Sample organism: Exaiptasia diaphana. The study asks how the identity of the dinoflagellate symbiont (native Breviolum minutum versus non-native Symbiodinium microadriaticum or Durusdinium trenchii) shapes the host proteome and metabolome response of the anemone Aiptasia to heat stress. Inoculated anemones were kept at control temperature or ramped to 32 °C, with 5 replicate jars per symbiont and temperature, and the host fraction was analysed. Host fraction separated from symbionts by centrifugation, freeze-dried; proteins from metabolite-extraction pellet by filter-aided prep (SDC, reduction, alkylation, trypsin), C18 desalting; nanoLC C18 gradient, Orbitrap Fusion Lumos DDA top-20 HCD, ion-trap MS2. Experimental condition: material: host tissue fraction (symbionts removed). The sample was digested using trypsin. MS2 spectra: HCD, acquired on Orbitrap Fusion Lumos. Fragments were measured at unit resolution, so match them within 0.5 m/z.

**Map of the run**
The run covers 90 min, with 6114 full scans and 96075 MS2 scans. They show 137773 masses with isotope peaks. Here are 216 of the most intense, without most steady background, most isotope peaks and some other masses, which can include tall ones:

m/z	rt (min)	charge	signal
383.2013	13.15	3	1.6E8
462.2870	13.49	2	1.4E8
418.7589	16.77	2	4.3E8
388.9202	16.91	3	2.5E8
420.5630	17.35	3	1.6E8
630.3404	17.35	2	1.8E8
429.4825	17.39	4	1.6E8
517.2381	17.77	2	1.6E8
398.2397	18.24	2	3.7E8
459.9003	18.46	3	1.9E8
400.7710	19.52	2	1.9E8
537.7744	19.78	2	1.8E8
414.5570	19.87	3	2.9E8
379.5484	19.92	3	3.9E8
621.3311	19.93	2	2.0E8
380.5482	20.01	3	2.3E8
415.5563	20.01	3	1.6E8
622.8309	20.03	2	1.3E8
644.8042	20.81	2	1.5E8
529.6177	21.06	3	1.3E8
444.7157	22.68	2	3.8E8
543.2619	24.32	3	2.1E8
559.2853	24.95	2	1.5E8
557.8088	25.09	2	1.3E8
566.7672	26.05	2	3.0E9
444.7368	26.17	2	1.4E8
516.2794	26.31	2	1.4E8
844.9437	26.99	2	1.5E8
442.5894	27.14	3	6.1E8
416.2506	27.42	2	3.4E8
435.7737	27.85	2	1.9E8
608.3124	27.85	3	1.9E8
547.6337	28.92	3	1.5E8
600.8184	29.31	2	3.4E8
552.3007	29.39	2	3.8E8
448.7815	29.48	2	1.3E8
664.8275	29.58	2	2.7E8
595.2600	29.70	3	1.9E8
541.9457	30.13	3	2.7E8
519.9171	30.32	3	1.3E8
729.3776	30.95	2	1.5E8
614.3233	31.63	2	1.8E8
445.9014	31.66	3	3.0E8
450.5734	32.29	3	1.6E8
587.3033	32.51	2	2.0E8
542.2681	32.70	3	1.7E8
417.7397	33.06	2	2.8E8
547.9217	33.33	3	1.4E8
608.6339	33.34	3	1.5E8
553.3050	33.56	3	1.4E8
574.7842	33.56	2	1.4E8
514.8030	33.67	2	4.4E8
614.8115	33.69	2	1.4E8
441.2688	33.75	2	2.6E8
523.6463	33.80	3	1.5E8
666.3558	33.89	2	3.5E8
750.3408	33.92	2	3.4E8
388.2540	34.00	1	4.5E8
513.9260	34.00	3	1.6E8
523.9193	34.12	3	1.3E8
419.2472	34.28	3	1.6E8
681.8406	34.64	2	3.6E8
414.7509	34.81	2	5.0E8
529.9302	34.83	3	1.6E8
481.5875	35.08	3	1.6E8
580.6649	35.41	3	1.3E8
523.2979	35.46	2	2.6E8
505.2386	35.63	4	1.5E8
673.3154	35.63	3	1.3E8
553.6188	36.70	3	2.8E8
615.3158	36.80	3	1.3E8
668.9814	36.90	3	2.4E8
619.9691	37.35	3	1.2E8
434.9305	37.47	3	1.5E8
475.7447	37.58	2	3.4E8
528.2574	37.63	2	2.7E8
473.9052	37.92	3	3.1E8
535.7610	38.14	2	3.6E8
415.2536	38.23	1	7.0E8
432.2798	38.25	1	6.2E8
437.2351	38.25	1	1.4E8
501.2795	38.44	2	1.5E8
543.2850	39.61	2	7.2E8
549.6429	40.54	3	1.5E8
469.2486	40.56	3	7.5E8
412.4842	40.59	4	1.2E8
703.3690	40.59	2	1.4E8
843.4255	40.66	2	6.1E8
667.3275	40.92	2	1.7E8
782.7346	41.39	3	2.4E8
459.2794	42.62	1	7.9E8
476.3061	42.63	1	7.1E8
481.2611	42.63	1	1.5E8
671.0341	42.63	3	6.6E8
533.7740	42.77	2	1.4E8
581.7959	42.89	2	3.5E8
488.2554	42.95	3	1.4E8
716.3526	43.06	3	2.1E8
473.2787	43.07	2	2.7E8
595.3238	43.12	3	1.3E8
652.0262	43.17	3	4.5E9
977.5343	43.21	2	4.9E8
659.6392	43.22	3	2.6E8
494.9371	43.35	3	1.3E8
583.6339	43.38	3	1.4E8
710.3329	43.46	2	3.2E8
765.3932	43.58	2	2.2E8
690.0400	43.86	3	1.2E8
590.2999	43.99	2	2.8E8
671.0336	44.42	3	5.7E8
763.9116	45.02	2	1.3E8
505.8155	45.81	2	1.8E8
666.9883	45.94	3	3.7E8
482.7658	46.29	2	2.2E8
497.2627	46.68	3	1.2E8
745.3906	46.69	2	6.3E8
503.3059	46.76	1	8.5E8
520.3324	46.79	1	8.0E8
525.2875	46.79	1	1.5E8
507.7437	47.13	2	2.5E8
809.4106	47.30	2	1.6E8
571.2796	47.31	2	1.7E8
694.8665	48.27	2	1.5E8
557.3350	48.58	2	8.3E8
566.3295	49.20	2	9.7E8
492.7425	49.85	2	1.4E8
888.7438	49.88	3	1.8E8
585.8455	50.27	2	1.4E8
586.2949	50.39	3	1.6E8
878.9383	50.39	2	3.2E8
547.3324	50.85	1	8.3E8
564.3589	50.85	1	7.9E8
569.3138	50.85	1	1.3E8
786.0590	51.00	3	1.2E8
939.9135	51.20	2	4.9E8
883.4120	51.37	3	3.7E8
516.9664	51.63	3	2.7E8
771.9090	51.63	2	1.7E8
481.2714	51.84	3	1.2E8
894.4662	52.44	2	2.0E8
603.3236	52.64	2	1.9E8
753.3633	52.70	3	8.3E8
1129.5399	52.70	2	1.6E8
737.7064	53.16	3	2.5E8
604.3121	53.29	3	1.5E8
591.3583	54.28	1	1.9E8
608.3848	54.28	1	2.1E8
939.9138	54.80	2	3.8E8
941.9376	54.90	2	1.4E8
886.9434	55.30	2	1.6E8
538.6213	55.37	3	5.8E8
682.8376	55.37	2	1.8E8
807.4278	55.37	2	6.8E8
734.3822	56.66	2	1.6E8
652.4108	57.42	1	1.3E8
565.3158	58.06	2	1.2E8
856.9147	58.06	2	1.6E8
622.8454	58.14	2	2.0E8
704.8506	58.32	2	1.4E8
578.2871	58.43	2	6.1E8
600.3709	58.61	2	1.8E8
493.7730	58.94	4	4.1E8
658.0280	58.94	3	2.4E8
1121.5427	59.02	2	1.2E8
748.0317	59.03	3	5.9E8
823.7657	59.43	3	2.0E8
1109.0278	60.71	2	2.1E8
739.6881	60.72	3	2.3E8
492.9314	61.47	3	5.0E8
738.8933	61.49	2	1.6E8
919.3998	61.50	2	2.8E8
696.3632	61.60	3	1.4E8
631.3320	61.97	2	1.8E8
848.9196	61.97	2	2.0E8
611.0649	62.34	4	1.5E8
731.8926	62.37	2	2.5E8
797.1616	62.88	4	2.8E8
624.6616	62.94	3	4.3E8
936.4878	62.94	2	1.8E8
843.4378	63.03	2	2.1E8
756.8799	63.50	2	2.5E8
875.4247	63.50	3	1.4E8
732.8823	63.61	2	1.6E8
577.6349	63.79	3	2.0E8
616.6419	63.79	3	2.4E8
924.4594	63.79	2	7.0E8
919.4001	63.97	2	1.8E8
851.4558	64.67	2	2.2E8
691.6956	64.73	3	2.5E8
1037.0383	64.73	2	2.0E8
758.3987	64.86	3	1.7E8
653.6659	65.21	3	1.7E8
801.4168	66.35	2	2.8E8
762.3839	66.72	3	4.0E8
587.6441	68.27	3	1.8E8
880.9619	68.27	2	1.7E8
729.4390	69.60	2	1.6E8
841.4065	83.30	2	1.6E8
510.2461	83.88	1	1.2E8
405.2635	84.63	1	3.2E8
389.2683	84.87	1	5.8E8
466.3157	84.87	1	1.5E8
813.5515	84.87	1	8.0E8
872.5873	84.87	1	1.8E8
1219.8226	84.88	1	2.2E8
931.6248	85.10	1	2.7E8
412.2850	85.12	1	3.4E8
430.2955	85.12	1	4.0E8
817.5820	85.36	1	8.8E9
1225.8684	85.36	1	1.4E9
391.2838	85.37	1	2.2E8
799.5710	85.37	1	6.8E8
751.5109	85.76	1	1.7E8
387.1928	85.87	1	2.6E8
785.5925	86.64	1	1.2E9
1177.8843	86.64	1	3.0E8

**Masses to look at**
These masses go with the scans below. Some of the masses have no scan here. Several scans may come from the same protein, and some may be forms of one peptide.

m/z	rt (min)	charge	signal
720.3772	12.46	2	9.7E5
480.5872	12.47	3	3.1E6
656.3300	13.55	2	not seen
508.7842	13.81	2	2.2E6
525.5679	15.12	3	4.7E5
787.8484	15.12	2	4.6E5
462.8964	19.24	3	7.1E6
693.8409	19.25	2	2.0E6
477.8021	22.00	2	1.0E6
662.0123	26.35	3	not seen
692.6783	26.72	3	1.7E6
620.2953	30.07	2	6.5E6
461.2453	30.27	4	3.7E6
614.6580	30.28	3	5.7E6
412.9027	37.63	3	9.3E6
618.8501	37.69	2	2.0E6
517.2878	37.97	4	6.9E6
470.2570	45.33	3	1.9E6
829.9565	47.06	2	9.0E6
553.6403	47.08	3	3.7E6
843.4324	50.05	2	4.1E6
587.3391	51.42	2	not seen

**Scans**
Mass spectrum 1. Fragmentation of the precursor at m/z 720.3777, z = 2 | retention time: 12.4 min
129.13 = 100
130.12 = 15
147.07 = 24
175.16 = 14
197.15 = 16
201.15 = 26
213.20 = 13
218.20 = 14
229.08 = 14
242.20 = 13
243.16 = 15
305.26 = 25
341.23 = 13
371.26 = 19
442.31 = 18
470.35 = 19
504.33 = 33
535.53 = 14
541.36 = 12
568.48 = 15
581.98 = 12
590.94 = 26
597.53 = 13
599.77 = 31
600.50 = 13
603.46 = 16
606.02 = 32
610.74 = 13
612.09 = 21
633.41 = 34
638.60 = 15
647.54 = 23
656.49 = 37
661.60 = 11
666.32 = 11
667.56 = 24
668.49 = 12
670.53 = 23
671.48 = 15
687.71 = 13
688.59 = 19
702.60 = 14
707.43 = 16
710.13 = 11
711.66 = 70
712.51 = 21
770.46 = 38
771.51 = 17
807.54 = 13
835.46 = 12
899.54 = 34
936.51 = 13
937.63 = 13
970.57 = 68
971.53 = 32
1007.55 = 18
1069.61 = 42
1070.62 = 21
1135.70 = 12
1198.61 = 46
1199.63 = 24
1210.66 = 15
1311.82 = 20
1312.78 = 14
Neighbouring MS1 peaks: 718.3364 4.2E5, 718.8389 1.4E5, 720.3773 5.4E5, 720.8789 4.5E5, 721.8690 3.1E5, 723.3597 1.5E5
Sequences that fit:
1. KLEVAEHEAQSAK - confident, 99%
From: Kinectin-like (A0A913YVC4)
Explained peaks: y1 at 147.07, y2 at 218.20, y3 at 305.26, y5 at 504.33, y6 at 633.41, y7 at 770.46, y8 at 899.54, y9 at 970.57, y10 at 1069.61, y10++ at 535.53, y11 at 1198.61, y11++ at 599.77, y12 at 1311.82, y12++ at 656.49, b2 at 242.20, b3 at 371.26, b4 at 470.35, b5 at 541.36, b6 at 670.53, b7 at 807.54, b8 at 936.51, b9 at 1007.55, b10 at 1135.70, b10++ at 568.48, y1-H2O at 129.13, a4 at 442.31, b12++ or y12-H2O++ at 647.54, precursor-H2O++ at 711.66, y7 isotope at 771.51, y9 isotope at 971.53, y10 isotope at 1070.62, y11 isotope at 1199.63, y12 isotope at 1312.78

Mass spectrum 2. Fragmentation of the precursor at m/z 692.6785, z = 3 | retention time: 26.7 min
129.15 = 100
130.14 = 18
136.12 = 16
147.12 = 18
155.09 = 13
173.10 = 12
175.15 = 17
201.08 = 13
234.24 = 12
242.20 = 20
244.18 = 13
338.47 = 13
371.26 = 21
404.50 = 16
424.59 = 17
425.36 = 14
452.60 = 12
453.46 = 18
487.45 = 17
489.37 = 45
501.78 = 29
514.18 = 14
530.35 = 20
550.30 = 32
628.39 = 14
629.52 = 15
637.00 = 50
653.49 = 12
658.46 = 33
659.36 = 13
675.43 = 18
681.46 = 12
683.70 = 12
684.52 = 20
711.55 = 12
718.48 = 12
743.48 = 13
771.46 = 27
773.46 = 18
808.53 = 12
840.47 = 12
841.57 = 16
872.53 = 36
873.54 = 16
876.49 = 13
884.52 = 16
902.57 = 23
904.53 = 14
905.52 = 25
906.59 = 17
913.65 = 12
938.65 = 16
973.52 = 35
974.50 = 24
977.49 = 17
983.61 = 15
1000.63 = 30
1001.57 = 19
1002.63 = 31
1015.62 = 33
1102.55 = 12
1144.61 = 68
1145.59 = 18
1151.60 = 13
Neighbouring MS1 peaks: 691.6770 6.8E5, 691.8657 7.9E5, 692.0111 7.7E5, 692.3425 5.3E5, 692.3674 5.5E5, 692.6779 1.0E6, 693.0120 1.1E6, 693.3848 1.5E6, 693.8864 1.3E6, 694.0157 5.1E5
Sequences that fit:
1. ATHDSHAQEVQTLQNQLR - confident, 99%
From: Kinectin-like (A0A913YVC4)
Explained peaks: y1 at 175.15, y4 at 530.35, y5 at 658.46, y6 at 771.46, y7 at 872.53, y8 at 1000.63, y9++ at 550.30, b2 at 173.10, b9 at 977.49, b9++ at 489.37, b12++ at 653.49, y8-NH3 at 983.61, b2-H2O at 155.09, y5 isotope at 659.36, y7 isotope at 873.54, y8 isotope at 1001.57

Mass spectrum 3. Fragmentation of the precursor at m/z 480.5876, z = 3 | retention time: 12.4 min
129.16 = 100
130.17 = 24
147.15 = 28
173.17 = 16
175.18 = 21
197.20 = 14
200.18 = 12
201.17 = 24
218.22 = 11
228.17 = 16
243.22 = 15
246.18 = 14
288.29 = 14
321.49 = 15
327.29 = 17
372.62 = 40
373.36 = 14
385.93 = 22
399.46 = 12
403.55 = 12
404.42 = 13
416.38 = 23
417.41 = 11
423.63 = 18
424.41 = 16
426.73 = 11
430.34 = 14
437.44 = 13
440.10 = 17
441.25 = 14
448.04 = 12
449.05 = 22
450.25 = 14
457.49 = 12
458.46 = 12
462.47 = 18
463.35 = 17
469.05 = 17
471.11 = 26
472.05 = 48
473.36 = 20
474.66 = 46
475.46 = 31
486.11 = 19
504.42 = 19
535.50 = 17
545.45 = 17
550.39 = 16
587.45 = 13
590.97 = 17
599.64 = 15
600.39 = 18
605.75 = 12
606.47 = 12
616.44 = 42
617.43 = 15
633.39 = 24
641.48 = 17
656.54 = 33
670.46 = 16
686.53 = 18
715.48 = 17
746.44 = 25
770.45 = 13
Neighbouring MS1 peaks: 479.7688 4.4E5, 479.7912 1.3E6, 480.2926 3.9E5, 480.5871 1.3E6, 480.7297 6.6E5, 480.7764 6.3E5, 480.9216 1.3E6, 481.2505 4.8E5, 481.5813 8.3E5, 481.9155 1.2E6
The same neutral mass as scan 1, at another charge and at about the same time. Recurring here: scan 1's b6, y1, y2, y6, y7, y10++ and y12++.
Sequences that fit:
1. KLEVAEHEAQSAK - confident, 99%
From: Kinectin-like (A0A913YVC4)
Explained peaks: y1 at 147.15, y2 at 218.22, y6 at 633.39, y7 at 770.45, y7++ at 385.93, y10++ at 535.50, y12++ at 656.54, b6 at 670.46, b7++ at 404.42, b8++ at 469.05, y1-H2O at 129.16, y5 or b9++ at 504.42, precursor-H2O+++ at 474.66

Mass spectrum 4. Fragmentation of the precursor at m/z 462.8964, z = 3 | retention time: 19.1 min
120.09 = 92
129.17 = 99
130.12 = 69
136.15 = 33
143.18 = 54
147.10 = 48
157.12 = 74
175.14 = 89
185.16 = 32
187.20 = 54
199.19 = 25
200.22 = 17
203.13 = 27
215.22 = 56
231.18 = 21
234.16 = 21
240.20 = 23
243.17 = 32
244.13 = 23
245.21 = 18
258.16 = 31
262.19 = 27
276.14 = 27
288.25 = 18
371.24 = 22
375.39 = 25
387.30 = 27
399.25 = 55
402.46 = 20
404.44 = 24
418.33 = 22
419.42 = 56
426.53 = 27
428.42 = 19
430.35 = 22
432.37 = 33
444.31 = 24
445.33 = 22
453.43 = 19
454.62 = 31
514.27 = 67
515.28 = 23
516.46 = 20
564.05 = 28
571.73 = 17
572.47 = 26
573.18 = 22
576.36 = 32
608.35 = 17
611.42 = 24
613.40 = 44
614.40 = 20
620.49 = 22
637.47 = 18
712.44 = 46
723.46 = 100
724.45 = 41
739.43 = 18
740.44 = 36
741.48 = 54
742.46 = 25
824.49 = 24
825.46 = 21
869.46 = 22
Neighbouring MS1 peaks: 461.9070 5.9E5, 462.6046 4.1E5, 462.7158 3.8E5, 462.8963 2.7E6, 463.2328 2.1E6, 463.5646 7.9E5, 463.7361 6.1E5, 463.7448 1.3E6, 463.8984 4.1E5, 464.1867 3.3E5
Sequences that fit:
1. IEQFQQVDSHR - confident, 99%
From: Kinectin-like (A0A913YVC4)
Explained peaks: y1 at 175.14, y3 at 399.25, y4 at 514.27, y5 at 613.40, y6 at 741.48, y7 at 869.46, y10++ at 637.47, b2 at 243.17, y1-H2O at 157.12, b7-H2O++ at 428.42, a2 at 215.22, b3 or y6++ at 371.24, imm F at 120.09, y4 isotope at 515.28, y5 isotope at 614.40, y6 isotope at 742.46

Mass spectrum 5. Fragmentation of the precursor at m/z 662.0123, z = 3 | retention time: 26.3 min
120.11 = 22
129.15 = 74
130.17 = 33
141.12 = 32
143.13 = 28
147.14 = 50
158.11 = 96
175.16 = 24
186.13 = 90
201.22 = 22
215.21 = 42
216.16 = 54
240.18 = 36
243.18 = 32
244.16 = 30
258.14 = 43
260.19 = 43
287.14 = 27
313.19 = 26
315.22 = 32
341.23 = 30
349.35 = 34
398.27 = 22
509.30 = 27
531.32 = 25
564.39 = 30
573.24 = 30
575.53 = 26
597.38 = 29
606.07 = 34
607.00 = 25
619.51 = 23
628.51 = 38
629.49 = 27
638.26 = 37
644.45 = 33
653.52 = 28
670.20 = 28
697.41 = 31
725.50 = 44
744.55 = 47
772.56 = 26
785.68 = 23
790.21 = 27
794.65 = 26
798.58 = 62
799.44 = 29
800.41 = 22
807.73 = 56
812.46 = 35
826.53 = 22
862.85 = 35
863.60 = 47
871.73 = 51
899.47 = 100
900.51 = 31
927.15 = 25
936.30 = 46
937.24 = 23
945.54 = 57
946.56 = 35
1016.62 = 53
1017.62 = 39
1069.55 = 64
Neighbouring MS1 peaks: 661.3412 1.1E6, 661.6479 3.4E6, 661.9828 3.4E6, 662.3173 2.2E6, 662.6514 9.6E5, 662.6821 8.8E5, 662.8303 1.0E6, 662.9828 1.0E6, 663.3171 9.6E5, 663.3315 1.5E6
Against scan 4, this peptide measures about 597.35 Da heavier. Recurring here: scan 4's b2. Moved by the same mass, divided by the ion's charge: scan 4's y1 to 772.56 (y6 here), y10++ to 936.30 (y15++ here).
Sequences that fit:
1. IEQFQQVDSHRQVLEK - confident, 99%
From: Kinectin-like (A0A913YVC4)
Explained peaks: y1 at 147.14, y6 at 772.56, y10++ at 606.07, y11++ at 670.20, y13++ at 807.73, y14++ at 871.73, y15++ at 936.30, b2 at 243.18, b13++ at 798.58, y1-H2O at 129.15, y15-H2O++ at 927.15, a2 at 215.21, imm F at 120.11

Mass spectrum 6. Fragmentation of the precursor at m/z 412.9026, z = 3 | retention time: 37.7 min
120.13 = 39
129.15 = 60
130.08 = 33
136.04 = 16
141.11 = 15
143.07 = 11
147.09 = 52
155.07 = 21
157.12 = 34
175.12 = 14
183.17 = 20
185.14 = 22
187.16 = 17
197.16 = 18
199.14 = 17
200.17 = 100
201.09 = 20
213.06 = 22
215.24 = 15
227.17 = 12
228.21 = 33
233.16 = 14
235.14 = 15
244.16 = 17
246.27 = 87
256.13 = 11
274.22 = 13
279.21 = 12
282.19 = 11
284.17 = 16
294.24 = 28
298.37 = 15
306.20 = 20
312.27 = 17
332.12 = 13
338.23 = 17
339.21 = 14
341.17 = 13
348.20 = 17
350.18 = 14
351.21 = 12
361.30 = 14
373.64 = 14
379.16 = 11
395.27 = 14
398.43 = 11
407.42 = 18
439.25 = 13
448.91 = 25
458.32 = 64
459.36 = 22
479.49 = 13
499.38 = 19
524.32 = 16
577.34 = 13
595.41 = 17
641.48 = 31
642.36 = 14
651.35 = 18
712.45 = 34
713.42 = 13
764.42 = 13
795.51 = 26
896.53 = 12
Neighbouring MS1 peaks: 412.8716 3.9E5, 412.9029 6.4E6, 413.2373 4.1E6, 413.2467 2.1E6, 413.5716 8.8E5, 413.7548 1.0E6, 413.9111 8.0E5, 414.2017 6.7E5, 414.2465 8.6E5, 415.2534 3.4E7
Sequences that fit:
1. NLLTSLHPDVK - confident, 99%
From: Kinectin-like (A0A913YVC4)
Explained peaks: y1 at 147.09, y2 at 246.27, y3 at 361.30, y4 at 458.32, y5 at 595.41, y5++ at 298.37, y7 at 795.51, y7++ at 398.43, y8 at 896.53, y8++ at 448.91, b2 at 228.21, y1-H2O at 129.15, a2 at 200.17, y4 isotope at 459.36

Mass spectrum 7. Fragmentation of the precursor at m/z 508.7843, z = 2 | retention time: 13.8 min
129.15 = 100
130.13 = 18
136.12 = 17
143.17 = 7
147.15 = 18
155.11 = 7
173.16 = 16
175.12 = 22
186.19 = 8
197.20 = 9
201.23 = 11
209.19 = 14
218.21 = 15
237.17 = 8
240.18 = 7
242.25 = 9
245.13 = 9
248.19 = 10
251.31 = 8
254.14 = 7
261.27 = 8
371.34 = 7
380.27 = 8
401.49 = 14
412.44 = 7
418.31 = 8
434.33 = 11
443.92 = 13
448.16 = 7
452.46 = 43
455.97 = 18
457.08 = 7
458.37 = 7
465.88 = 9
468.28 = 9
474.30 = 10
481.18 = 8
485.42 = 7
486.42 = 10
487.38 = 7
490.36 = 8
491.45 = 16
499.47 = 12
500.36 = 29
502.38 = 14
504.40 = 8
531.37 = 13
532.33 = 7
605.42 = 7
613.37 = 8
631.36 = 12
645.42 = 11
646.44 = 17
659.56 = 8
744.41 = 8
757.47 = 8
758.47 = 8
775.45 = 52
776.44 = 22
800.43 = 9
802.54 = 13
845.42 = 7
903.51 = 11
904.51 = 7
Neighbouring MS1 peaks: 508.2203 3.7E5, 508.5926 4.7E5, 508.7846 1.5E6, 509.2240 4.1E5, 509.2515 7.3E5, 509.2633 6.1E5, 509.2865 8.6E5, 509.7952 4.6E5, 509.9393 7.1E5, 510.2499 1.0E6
Sequences that fit:
1. IKEDLAEAK - confident, 99%
From: Kinectin-like (A0A913YVC4)
Explained peaks: y1 at 147.15, y2 at 218.21, y4 at 418.31, y5 at 531.37, y6 at 646.44, y7 at 775.45, y8 at 903.51, y8++ at 452.46, b2 at 242.25, b3 at 371.34, b4 at 486.42, y1-H2O at 129.15, y7-H2O at 757.47, b4-H2O at 468.28, a4 at 458.37, y7 isotope at 776.44, y8 isotope at 904.51

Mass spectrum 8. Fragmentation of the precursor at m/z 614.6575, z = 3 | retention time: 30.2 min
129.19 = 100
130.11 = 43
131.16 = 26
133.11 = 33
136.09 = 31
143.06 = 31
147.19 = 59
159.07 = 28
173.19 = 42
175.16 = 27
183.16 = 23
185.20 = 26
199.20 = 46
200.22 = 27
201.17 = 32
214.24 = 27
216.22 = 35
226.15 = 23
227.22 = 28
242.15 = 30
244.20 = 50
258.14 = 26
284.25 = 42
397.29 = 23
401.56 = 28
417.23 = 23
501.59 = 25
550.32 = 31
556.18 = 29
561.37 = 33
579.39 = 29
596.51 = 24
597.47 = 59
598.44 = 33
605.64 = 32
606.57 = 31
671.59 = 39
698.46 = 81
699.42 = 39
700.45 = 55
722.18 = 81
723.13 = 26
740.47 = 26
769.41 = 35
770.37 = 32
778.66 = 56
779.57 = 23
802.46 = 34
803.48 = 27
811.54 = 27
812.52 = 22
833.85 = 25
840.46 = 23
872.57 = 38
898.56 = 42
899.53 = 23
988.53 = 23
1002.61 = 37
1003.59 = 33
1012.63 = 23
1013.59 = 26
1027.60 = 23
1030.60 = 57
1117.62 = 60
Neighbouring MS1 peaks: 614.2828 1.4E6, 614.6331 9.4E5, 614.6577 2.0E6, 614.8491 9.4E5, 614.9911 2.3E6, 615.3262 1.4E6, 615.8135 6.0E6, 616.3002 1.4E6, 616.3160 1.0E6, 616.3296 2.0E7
Sequences that fit:
1. ASQLTADKESLTAELHK - confident, 99%
From: Kinectin-like (A0A913YVC4)
Explained peaks: y1 at 147.19, y2 at 284.25, y3 at 397.29, y3++ at 199.20, y5 at 597.47, y6 at 698.46, y7 at 811.54, y8 at 898.56, y9 at 1027.60, y12++ at 671.59, y13++ at 722.18, y14++ at 778.66, b2 at 159.07, y1-H2O at 129.19, y5-H2O at 579.39, b10-H2O at 1013.59, y6 isotope at 699.42, y8 isotope at 899.53

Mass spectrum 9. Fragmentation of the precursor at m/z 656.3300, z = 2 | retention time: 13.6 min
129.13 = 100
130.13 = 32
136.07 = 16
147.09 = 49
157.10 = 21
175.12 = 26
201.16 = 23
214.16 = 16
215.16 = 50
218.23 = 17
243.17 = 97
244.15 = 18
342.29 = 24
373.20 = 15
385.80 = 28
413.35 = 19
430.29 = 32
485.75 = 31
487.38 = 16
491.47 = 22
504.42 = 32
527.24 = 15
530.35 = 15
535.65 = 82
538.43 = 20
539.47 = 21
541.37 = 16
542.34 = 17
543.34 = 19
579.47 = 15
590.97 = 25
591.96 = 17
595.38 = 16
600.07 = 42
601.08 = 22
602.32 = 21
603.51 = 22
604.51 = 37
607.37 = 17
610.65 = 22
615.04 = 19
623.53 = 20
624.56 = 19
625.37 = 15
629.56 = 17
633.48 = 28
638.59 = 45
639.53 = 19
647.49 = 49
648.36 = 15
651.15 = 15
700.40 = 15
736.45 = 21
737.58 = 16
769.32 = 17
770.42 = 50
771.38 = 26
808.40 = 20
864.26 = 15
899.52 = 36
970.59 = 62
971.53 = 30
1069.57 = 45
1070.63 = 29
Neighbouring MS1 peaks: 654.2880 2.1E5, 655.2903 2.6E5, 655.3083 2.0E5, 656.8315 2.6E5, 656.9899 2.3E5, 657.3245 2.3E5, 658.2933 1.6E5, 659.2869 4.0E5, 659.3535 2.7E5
Compared with scan 1, this peptide measures about 128.10 Da lighter. The peaks in common include that scan's y5, y6, y7, y8, y9, y10, y10++ and y11++. Shifted by that mass: that scan's b3 to 243.17 (b2 here), b4 to 342.29 (b3 here), b5 to 413.35 (b4 here), b6 to 542.34 (b5 here), b8 to 808.40 (b7 here).
Sequences that fit:
1. LEVAEHEAQSAK - confident, 99%
From: Kinectin-like (A0A913YVC4)
Explained peaks: y1 at 147.09, y2 at 218.23, y5 at 504.42, y6 at 633.48, y7 at 770.42, y7++ at 385.80, y8 at 899.52, y9 at 970.59, y9++ at 485.75, y10 at 1069.57, y10++ at 535.65, y11++ at 600.07, b2 at 243.17, b3 at 342.29, b4 at 413.35, b5 at 542.34, b7 at 808.40, y1-H2O at 129.13, y2-NH3 at 201.16, a2 at 215.16, precursor-H2O++ at 647.49, y7 isotope at 771.38, y9 isotope at 971.53, y10 isotope at 1070.63

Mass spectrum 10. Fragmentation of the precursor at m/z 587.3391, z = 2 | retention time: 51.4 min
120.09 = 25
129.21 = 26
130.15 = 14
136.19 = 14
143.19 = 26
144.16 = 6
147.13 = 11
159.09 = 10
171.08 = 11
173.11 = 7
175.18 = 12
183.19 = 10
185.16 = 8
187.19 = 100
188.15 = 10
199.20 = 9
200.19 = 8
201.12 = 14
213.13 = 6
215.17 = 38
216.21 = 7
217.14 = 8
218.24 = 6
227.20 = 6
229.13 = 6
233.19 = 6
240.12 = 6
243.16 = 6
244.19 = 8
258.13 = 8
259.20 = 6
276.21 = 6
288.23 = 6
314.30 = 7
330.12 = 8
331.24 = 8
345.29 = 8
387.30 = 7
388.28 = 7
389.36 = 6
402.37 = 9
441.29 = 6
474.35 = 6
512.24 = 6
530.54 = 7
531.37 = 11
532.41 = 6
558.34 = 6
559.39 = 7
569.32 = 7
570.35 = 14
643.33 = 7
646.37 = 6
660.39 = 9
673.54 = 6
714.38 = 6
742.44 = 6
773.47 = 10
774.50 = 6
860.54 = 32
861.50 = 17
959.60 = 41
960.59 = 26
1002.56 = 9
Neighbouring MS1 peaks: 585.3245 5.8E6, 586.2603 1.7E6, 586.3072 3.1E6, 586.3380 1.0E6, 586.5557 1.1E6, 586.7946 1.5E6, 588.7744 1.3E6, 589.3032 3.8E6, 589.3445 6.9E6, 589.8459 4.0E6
Sequences that fit:
1. TIVSLEEALAK - confident, 99%
From: Kinectin-like (A0A913YVC4)
Explained peaks: y1 at 147.13, y3 at 331.24, y4 at 402.37, y5 at 531.37, y6 at 660.39, y7 at 773.47, y7++ at 387.30, y8 at 860.54, y9 at 959.60, b2 at 215.17, y1-H2O at 129.21, y2-NH3 at 201.12, a2 at 187.19, y7 isotope at 774.50, y8 isotope at 861.50, y9 isotope at 960.59

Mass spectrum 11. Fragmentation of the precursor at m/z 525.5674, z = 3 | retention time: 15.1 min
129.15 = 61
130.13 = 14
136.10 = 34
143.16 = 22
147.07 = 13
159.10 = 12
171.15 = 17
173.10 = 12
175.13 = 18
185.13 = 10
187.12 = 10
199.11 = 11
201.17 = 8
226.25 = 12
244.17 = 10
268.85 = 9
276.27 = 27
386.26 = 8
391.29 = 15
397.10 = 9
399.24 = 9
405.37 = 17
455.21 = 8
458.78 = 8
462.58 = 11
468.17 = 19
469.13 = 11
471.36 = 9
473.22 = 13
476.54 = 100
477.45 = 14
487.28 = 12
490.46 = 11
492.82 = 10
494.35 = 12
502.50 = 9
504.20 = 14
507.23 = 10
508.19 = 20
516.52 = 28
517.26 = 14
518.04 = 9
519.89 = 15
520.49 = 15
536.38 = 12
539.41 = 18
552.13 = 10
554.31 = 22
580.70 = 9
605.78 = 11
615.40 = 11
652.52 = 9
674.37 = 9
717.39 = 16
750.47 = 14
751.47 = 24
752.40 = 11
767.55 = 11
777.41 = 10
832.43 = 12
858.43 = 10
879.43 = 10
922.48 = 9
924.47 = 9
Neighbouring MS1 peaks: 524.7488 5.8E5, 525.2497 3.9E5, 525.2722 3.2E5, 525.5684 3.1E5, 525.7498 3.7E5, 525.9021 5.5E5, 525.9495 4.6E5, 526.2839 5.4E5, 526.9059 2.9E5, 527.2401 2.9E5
Sequences that fit:
1. KPC(cam)TQQDYYDTR - confident, 99%
From: MRH domain-containing protein (A0A913YPQ3)
Explained peaks: y1 at 175.13, y2 at 276.27, y3 at 391.29, y4 at 554.31, y5 at 717.39, y6 at 832.43, b2 at 226.25, b3 at 386.26, b4 at 487.28, b4++ at 244.17, b5 at 615.40, b7 at 858.43, precursor-H2O+++ at 519.89, imm Y at 136.10

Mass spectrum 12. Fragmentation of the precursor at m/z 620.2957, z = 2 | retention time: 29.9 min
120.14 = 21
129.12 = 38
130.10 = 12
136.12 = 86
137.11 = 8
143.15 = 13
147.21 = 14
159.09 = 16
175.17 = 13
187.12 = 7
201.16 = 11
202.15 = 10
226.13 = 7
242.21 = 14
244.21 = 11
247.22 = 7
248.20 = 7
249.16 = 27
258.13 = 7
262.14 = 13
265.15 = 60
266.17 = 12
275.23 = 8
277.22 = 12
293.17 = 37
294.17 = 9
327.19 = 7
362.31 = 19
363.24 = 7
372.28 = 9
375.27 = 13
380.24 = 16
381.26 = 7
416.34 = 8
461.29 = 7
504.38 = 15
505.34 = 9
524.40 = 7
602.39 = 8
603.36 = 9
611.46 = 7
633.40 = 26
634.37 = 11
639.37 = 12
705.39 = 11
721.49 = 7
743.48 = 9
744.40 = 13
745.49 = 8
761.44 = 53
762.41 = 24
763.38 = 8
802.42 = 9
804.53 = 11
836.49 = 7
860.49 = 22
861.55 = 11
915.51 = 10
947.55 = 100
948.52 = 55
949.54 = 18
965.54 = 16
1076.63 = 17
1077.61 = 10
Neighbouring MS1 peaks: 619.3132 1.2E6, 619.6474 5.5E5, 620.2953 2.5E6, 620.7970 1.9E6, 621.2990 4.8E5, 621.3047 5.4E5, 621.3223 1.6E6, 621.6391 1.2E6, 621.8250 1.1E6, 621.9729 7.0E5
Sequences that fit:
1. YESVQEELSR - confident, 99%
From: Kinectin-like (A0A913YVC4)
Explained peaks: y1 at 175.17, y2 at 262.14, y3 at 375.27, y4 at 504.38, y5 at 633.40, y6 at 761.44, y7 at 860.49, y8 at 947.55, y9 at 1076.63, b2 at 293.17, b3 at 380.24, y2-H2O at 244.21, y6-NH3 at 744.40, b2-H2O at 275.23, b4-H2O at 461.29, a2 at 265.15, precursor-H2O++ at 611.46, y5 isotope at 634.37, y6 isotope at 762.41, y7 isotope at 861.55, y8 isotope at 948.52, y9 isotope at 1077.61

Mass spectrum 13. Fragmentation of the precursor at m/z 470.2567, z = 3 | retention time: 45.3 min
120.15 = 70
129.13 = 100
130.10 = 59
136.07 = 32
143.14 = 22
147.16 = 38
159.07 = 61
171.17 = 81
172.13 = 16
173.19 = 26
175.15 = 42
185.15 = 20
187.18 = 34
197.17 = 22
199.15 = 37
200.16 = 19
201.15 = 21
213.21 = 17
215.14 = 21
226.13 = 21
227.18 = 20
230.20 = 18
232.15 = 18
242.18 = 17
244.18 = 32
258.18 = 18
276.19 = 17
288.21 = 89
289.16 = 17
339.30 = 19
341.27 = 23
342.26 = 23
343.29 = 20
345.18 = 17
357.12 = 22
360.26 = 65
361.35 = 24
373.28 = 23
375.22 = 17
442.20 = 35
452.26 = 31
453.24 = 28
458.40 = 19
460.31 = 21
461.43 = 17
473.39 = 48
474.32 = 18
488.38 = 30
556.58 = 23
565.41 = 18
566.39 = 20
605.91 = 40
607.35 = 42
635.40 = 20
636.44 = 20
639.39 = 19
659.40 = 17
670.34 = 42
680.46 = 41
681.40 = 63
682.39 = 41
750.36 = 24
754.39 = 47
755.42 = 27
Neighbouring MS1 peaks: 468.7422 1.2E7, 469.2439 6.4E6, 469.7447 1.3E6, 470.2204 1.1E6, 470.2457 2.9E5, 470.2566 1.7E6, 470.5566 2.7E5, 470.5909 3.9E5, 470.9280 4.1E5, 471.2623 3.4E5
Sequences that fit:
1. VVVNDKFFGDLR - confident, 98%
From: DUF885 domain-containing protein (A0A913X5K1)
Explained peaks: y1 at 175.15, y2 at 288.21, y4 at 460.31, y5 at 607.35, y6 at 754.39, y9++ at 556.58, y10++ at 605.91, b2 at 199.15, a2 at 171.17, y7++ or y4-H2O at 442.20, imm F at 120.15, y6 isotope at 755.42

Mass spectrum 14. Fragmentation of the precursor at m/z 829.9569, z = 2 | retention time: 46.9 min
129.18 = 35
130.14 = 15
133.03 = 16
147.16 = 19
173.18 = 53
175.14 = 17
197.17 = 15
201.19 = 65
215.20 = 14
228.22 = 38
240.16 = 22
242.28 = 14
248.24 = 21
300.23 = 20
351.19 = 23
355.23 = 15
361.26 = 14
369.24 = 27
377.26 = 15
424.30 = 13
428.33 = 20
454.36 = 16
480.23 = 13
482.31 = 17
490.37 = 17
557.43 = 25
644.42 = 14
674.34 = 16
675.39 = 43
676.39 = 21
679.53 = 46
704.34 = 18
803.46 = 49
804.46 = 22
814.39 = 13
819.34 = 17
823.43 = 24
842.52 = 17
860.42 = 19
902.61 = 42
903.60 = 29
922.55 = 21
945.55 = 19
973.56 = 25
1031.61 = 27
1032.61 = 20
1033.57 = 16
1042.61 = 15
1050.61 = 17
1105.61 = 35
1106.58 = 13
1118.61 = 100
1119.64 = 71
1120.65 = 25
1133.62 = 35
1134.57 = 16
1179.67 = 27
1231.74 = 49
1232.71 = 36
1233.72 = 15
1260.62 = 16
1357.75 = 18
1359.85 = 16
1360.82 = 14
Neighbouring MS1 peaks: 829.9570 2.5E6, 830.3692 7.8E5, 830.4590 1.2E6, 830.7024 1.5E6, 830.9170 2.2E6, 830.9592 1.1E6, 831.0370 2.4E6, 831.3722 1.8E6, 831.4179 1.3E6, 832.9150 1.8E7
Sequences that fit:
1. TVVQLSEVQGQLTTR - confident, 99%
From: Kinectin-like (A0A913YVC4)
Explained peaks: y1 at 175.14, y3 at 377.26, y4 at 490.37, y6 at 675.39, y7 at 803.46, y8 at 902.61, y9 at 1031.61, y10 at 1118.61, y11 at 1231.74, y12 at 1359.85, b2 at 201.19, b3 at 300.23, b4 at 428.33, a2 at 173.18, y6 isotope at 676.39, y7 isotope at 804.46, y8 isotope at 903.60, y9 isotope at 1032.61, y10 isotope at 1119.64, y11 isotope at 1232.71, y12 isotope at 1360.82

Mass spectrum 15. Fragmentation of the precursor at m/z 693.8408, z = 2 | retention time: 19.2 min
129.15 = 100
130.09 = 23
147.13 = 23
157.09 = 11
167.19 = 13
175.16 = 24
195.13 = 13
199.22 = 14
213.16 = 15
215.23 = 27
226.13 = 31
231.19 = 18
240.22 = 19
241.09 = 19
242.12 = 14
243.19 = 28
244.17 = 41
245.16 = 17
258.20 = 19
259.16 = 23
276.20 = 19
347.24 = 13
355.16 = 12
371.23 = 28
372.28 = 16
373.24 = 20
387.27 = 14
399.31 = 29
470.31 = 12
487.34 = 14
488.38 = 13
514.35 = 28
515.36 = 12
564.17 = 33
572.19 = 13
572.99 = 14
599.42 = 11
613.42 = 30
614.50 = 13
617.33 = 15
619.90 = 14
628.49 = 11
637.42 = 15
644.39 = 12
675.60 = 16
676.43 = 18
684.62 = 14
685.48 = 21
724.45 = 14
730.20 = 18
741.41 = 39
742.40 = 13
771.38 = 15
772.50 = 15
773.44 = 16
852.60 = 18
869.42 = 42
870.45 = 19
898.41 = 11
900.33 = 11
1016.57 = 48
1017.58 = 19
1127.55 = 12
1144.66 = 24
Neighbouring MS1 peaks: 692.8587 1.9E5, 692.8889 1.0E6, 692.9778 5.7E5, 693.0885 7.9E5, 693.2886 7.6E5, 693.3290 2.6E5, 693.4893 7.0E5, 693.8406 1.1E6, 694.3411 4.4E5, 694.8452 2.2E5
The same neutral mass as scan 4, at another charge and at about the same time. Recurring here: scan 4's b2, y1, y3, y4, y5, y6, y7 and y10++.
Sequences that fit:
1. IEQFQQVDSHR - confident, 99%
From: Kinectin-like (A0A913YVC4)
Explained peaks: y1 at 175.16, y3 at 399.31, y4 at 514.35, y5 at 613.42, y6 at 741.41, y7 at 869.42, y8 at 1016.57, y9 at 1144.66, y9++ at 572.99, y10++ at 637.42, b2 at 243.19, b3 at 371.23, y1-H2O at 157.09, y9-NH3 at 1127.55, a2 at 215.23, y4 isotope at 515.36, y5 isotope at 614.50, y6 isotope at 742.40, y7 isotope at 870.45, y8 isotope at 1017.58

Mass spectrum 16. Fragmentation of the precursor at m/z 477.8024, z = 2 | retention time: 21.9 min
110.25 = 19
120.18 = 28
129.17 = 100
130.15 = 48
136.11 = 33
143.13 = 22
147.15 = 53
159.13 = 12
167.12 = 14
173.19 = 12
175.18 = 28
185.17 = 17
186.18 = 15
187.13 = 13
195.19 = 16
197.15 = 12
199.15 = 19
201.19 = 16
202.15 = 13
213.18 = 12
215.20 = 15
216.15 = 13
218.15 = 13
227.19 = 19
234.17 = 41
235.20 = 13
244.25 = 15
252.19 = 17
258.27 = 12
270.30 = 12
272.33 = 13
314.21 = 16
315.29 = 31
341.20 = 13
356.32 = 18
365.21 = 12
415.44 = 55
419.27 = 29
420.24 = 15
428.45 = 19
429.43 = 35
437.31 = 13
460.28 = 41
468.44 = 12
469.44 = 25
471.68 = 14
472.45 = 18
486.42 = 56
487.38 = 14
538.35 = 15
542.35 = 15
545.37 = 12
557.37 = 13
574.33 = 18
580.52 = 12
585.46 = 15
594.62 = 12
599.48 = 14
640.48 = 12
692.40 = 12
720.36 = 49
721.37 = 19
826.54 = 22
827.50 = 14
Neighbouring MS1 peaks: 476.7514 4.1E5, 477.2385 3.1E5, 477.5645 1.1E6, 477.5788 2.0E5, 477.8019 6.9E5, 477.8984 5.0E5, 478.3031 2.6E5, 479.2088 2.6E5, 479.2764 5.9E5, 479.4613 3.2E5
Sequences that fit:
1. KGVLELPAK - confident, 99%
From: MRH domain-containing protein (A0A913YPQ3)
Explained peaks: y1 at 147.15, y2 at 218.15, y3 at 315.29, y4 at 428.45, y5 at 557.37, y8 at 826.54, b6 at 640.48, y1-H2O at 129.17, y2-NH3 at 201.19, y8 isotope at 827.50

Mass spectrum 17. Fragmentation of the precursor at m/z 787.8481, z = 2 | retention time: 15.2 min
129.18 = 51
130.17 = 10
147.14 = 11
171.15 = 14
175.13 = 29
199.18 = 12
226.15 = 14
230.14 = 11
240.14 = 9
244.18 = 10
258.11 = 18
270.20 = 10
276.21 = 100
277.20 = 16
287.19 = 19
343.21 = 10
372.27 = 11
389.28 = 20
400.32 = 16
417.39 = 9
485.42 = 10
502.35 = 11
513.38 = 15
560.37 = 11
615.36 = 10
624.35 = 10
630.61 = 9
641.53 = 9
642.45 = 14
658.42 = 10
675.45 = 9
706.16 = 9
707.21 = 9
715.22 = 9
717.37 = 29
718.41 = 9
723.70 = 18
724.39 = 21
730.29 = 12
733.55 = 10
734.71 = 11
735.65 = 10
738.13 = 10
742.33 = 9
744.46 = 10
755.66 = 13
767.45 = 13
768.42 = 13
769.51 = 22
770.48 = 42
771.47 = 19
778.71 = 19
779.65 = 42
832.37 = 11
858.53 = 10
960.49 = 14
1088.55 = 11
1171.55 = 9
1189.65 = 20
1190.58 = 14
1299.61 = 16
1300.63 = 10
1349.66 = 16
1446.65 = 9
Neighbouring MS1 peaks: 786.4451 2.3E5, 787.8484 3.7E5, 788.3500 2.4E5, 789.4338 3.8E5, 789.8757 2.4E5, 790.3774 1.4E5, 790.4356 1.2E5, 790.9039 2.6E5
Same neutral mass as scan 11, at another charge and at about the same time. Recurring here: scan 11's b2, b5, b7, y1, y2, y5 and y6.
Sequences that fit:
1. KPC(cam)TQQDYYDTR - confident, 99%
From: MRH domain-containing protein (A0A913YPQ3)
Explained peaks: y1 at 175.13, y2 at 276.21, y5 at 717.37, y6 at 832.37, y7 at 960.49, y8 at 1088.55, y9 at 1189.65, y10 at 1349.66, y10++ at 675.45, y11 at 1446.65, b2 at 226.15, b5 at 615.36, b6++ at 372.27, b7 at 858.53, b10 at 1299.61, y9-H2O at 1171.55, y5 isotope at 718.41, y9 isotope at 1190.58, b10 isotope at 1300.63

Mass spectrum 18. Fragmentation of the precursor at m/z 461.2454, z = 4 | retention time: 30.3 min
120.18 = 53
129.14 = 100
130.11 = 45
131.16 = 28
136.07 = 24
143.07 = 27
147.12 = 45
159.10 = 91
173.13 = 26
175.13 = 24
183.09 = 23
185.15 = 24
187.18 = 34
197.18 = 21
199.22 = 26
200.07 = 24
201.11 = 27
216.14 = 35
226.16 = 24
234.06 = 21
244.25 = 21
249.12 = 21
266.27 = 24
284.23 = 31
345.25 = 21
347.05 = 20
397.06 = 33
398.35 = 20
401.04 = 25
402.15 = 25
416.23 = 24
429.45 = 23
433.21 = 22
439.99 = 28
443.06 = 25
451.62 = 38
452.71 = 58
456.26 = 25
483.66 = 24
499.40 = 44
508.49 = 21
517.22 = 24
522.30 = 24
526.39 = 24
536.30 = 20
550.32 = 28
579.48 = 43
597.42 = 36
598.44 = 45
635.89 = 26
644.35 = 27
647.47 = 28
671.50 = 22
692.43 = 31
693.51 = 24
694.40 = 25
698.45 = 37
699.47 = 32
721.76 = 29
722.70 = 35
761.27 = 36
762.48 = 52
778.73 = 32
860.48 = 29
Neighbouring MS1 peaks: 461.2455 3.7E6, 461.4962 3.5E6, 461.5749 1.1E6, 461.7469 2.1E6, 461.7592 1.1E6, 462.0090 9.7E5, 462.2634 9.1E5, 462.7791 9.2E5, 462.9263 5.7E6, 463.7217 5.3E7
Same neutral mass as scan 8, in a different charge state and at about the same time. The peaks in common include scan 8's b2, y1, y2, y3++, y5, y6, y12++ and y14++.
Sequences that fit:
1. ASQLTADKESLTAELHK - confident, 99%
From: Kinectin-like (A0A913YVC4)
Explained peaks: y1 at 147.12, y2 at 284.23, y3++ at 199.22, y4 at 526.39, y5 at 597.42, y6 at 698.45, y11++ at 635.89, y12++ at 671.50, y14++ at 778.73, b2 at 159.10, y1-H2O at 129.14

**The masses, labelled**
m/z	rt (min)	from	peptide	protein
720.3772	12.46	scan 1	KLEVAEHEAQSAK	Kinectin-like (A0A913YVC4)
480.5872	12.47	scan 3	KLEVAEHEAQSAK	Kinectin-like (A0A913YVC4)
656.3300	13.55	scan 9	LEVAEHEAQSAK	Kinectin-like (A0A913YVC4)
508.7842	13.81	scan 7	IKEDLAEAK	Kinectin-like (A0A913YVC4)
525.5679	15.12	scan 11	KPC(cam)TQQDYYDTR	MRH domain-containing protein (A0A913YPQ3)
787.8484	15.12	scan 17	KPC(cam)TQQDYYDTR	MRH domain-containing protein (A0A913YPQ3)
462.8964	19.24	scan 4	IEQFQQVDSHR	Kinectin-like (A0A913YVC4)
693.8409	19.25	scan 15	IEQFQQVDSHR	Kinectin-like (A0A913YVC4)
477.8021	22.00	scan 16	KGVLELPAK	MRH domain-containing protein (A0A913YPQ3)
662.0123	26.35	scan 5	IEQFQQVDSHRQVLEK	Kinectin-like (A0A913YVC4)
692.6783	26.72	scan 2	ATHDSHAQEVQTLQNQLR	Kinectin-like (A0A913YVC4)
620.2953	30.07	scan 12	YESVQEELSR	Kinectin-like (A0A913YVC4)
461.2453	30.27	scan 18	ASQLTADKESLTAELHK	Kinectin-like (A0A913YVC4)
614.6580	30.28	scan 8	ASQLTADKESLTAELHK	Kinectin-like (A0A913YVC4)
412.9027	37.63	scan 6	NLLTSLHPDVK	Kinectin-like (A0A913YVC4)
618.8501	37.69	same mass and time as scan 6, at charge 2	NLLTSLHPDVK	Kinectin-like (A0A913YVC4)
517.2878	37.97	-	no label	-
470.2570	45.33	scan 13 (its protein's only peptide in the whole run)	VVVNDKFFGDLR	DUF885 domain-containing protein (A0A913X5K1) (rests on one peptide)
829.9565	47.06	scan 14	TVVQLSEVQGQLTTR	Kinectin-like (A0A913YVC4)
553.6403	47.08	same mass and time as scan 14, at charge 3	TVVQLSEVQGQLTTR	Kinectin-like (A0A913YVC4)
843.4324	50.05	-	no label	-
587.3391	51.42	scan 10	TIVSLEEALAK	Kinectin-like (A0A913YVC4)

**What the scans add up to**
- Scans 1, 2, 3, 4, 5, 6, 7, 8, 9, 10, 12, 14, 15 and 18: 11 peptides of Kinectin-like (A0A913YVC4). These scans cover residues 331-348, 379-395, 411-426, 666-674, 740-750, 830-842, 927-951 and 975-985 of its 1087 residues.
- Scans 11, 16 and 17: 2 peptides of MRH domain-containing protein (A0A913YPQ3). These scans cover residues 322-333 and 810-818 of its 1023 residues.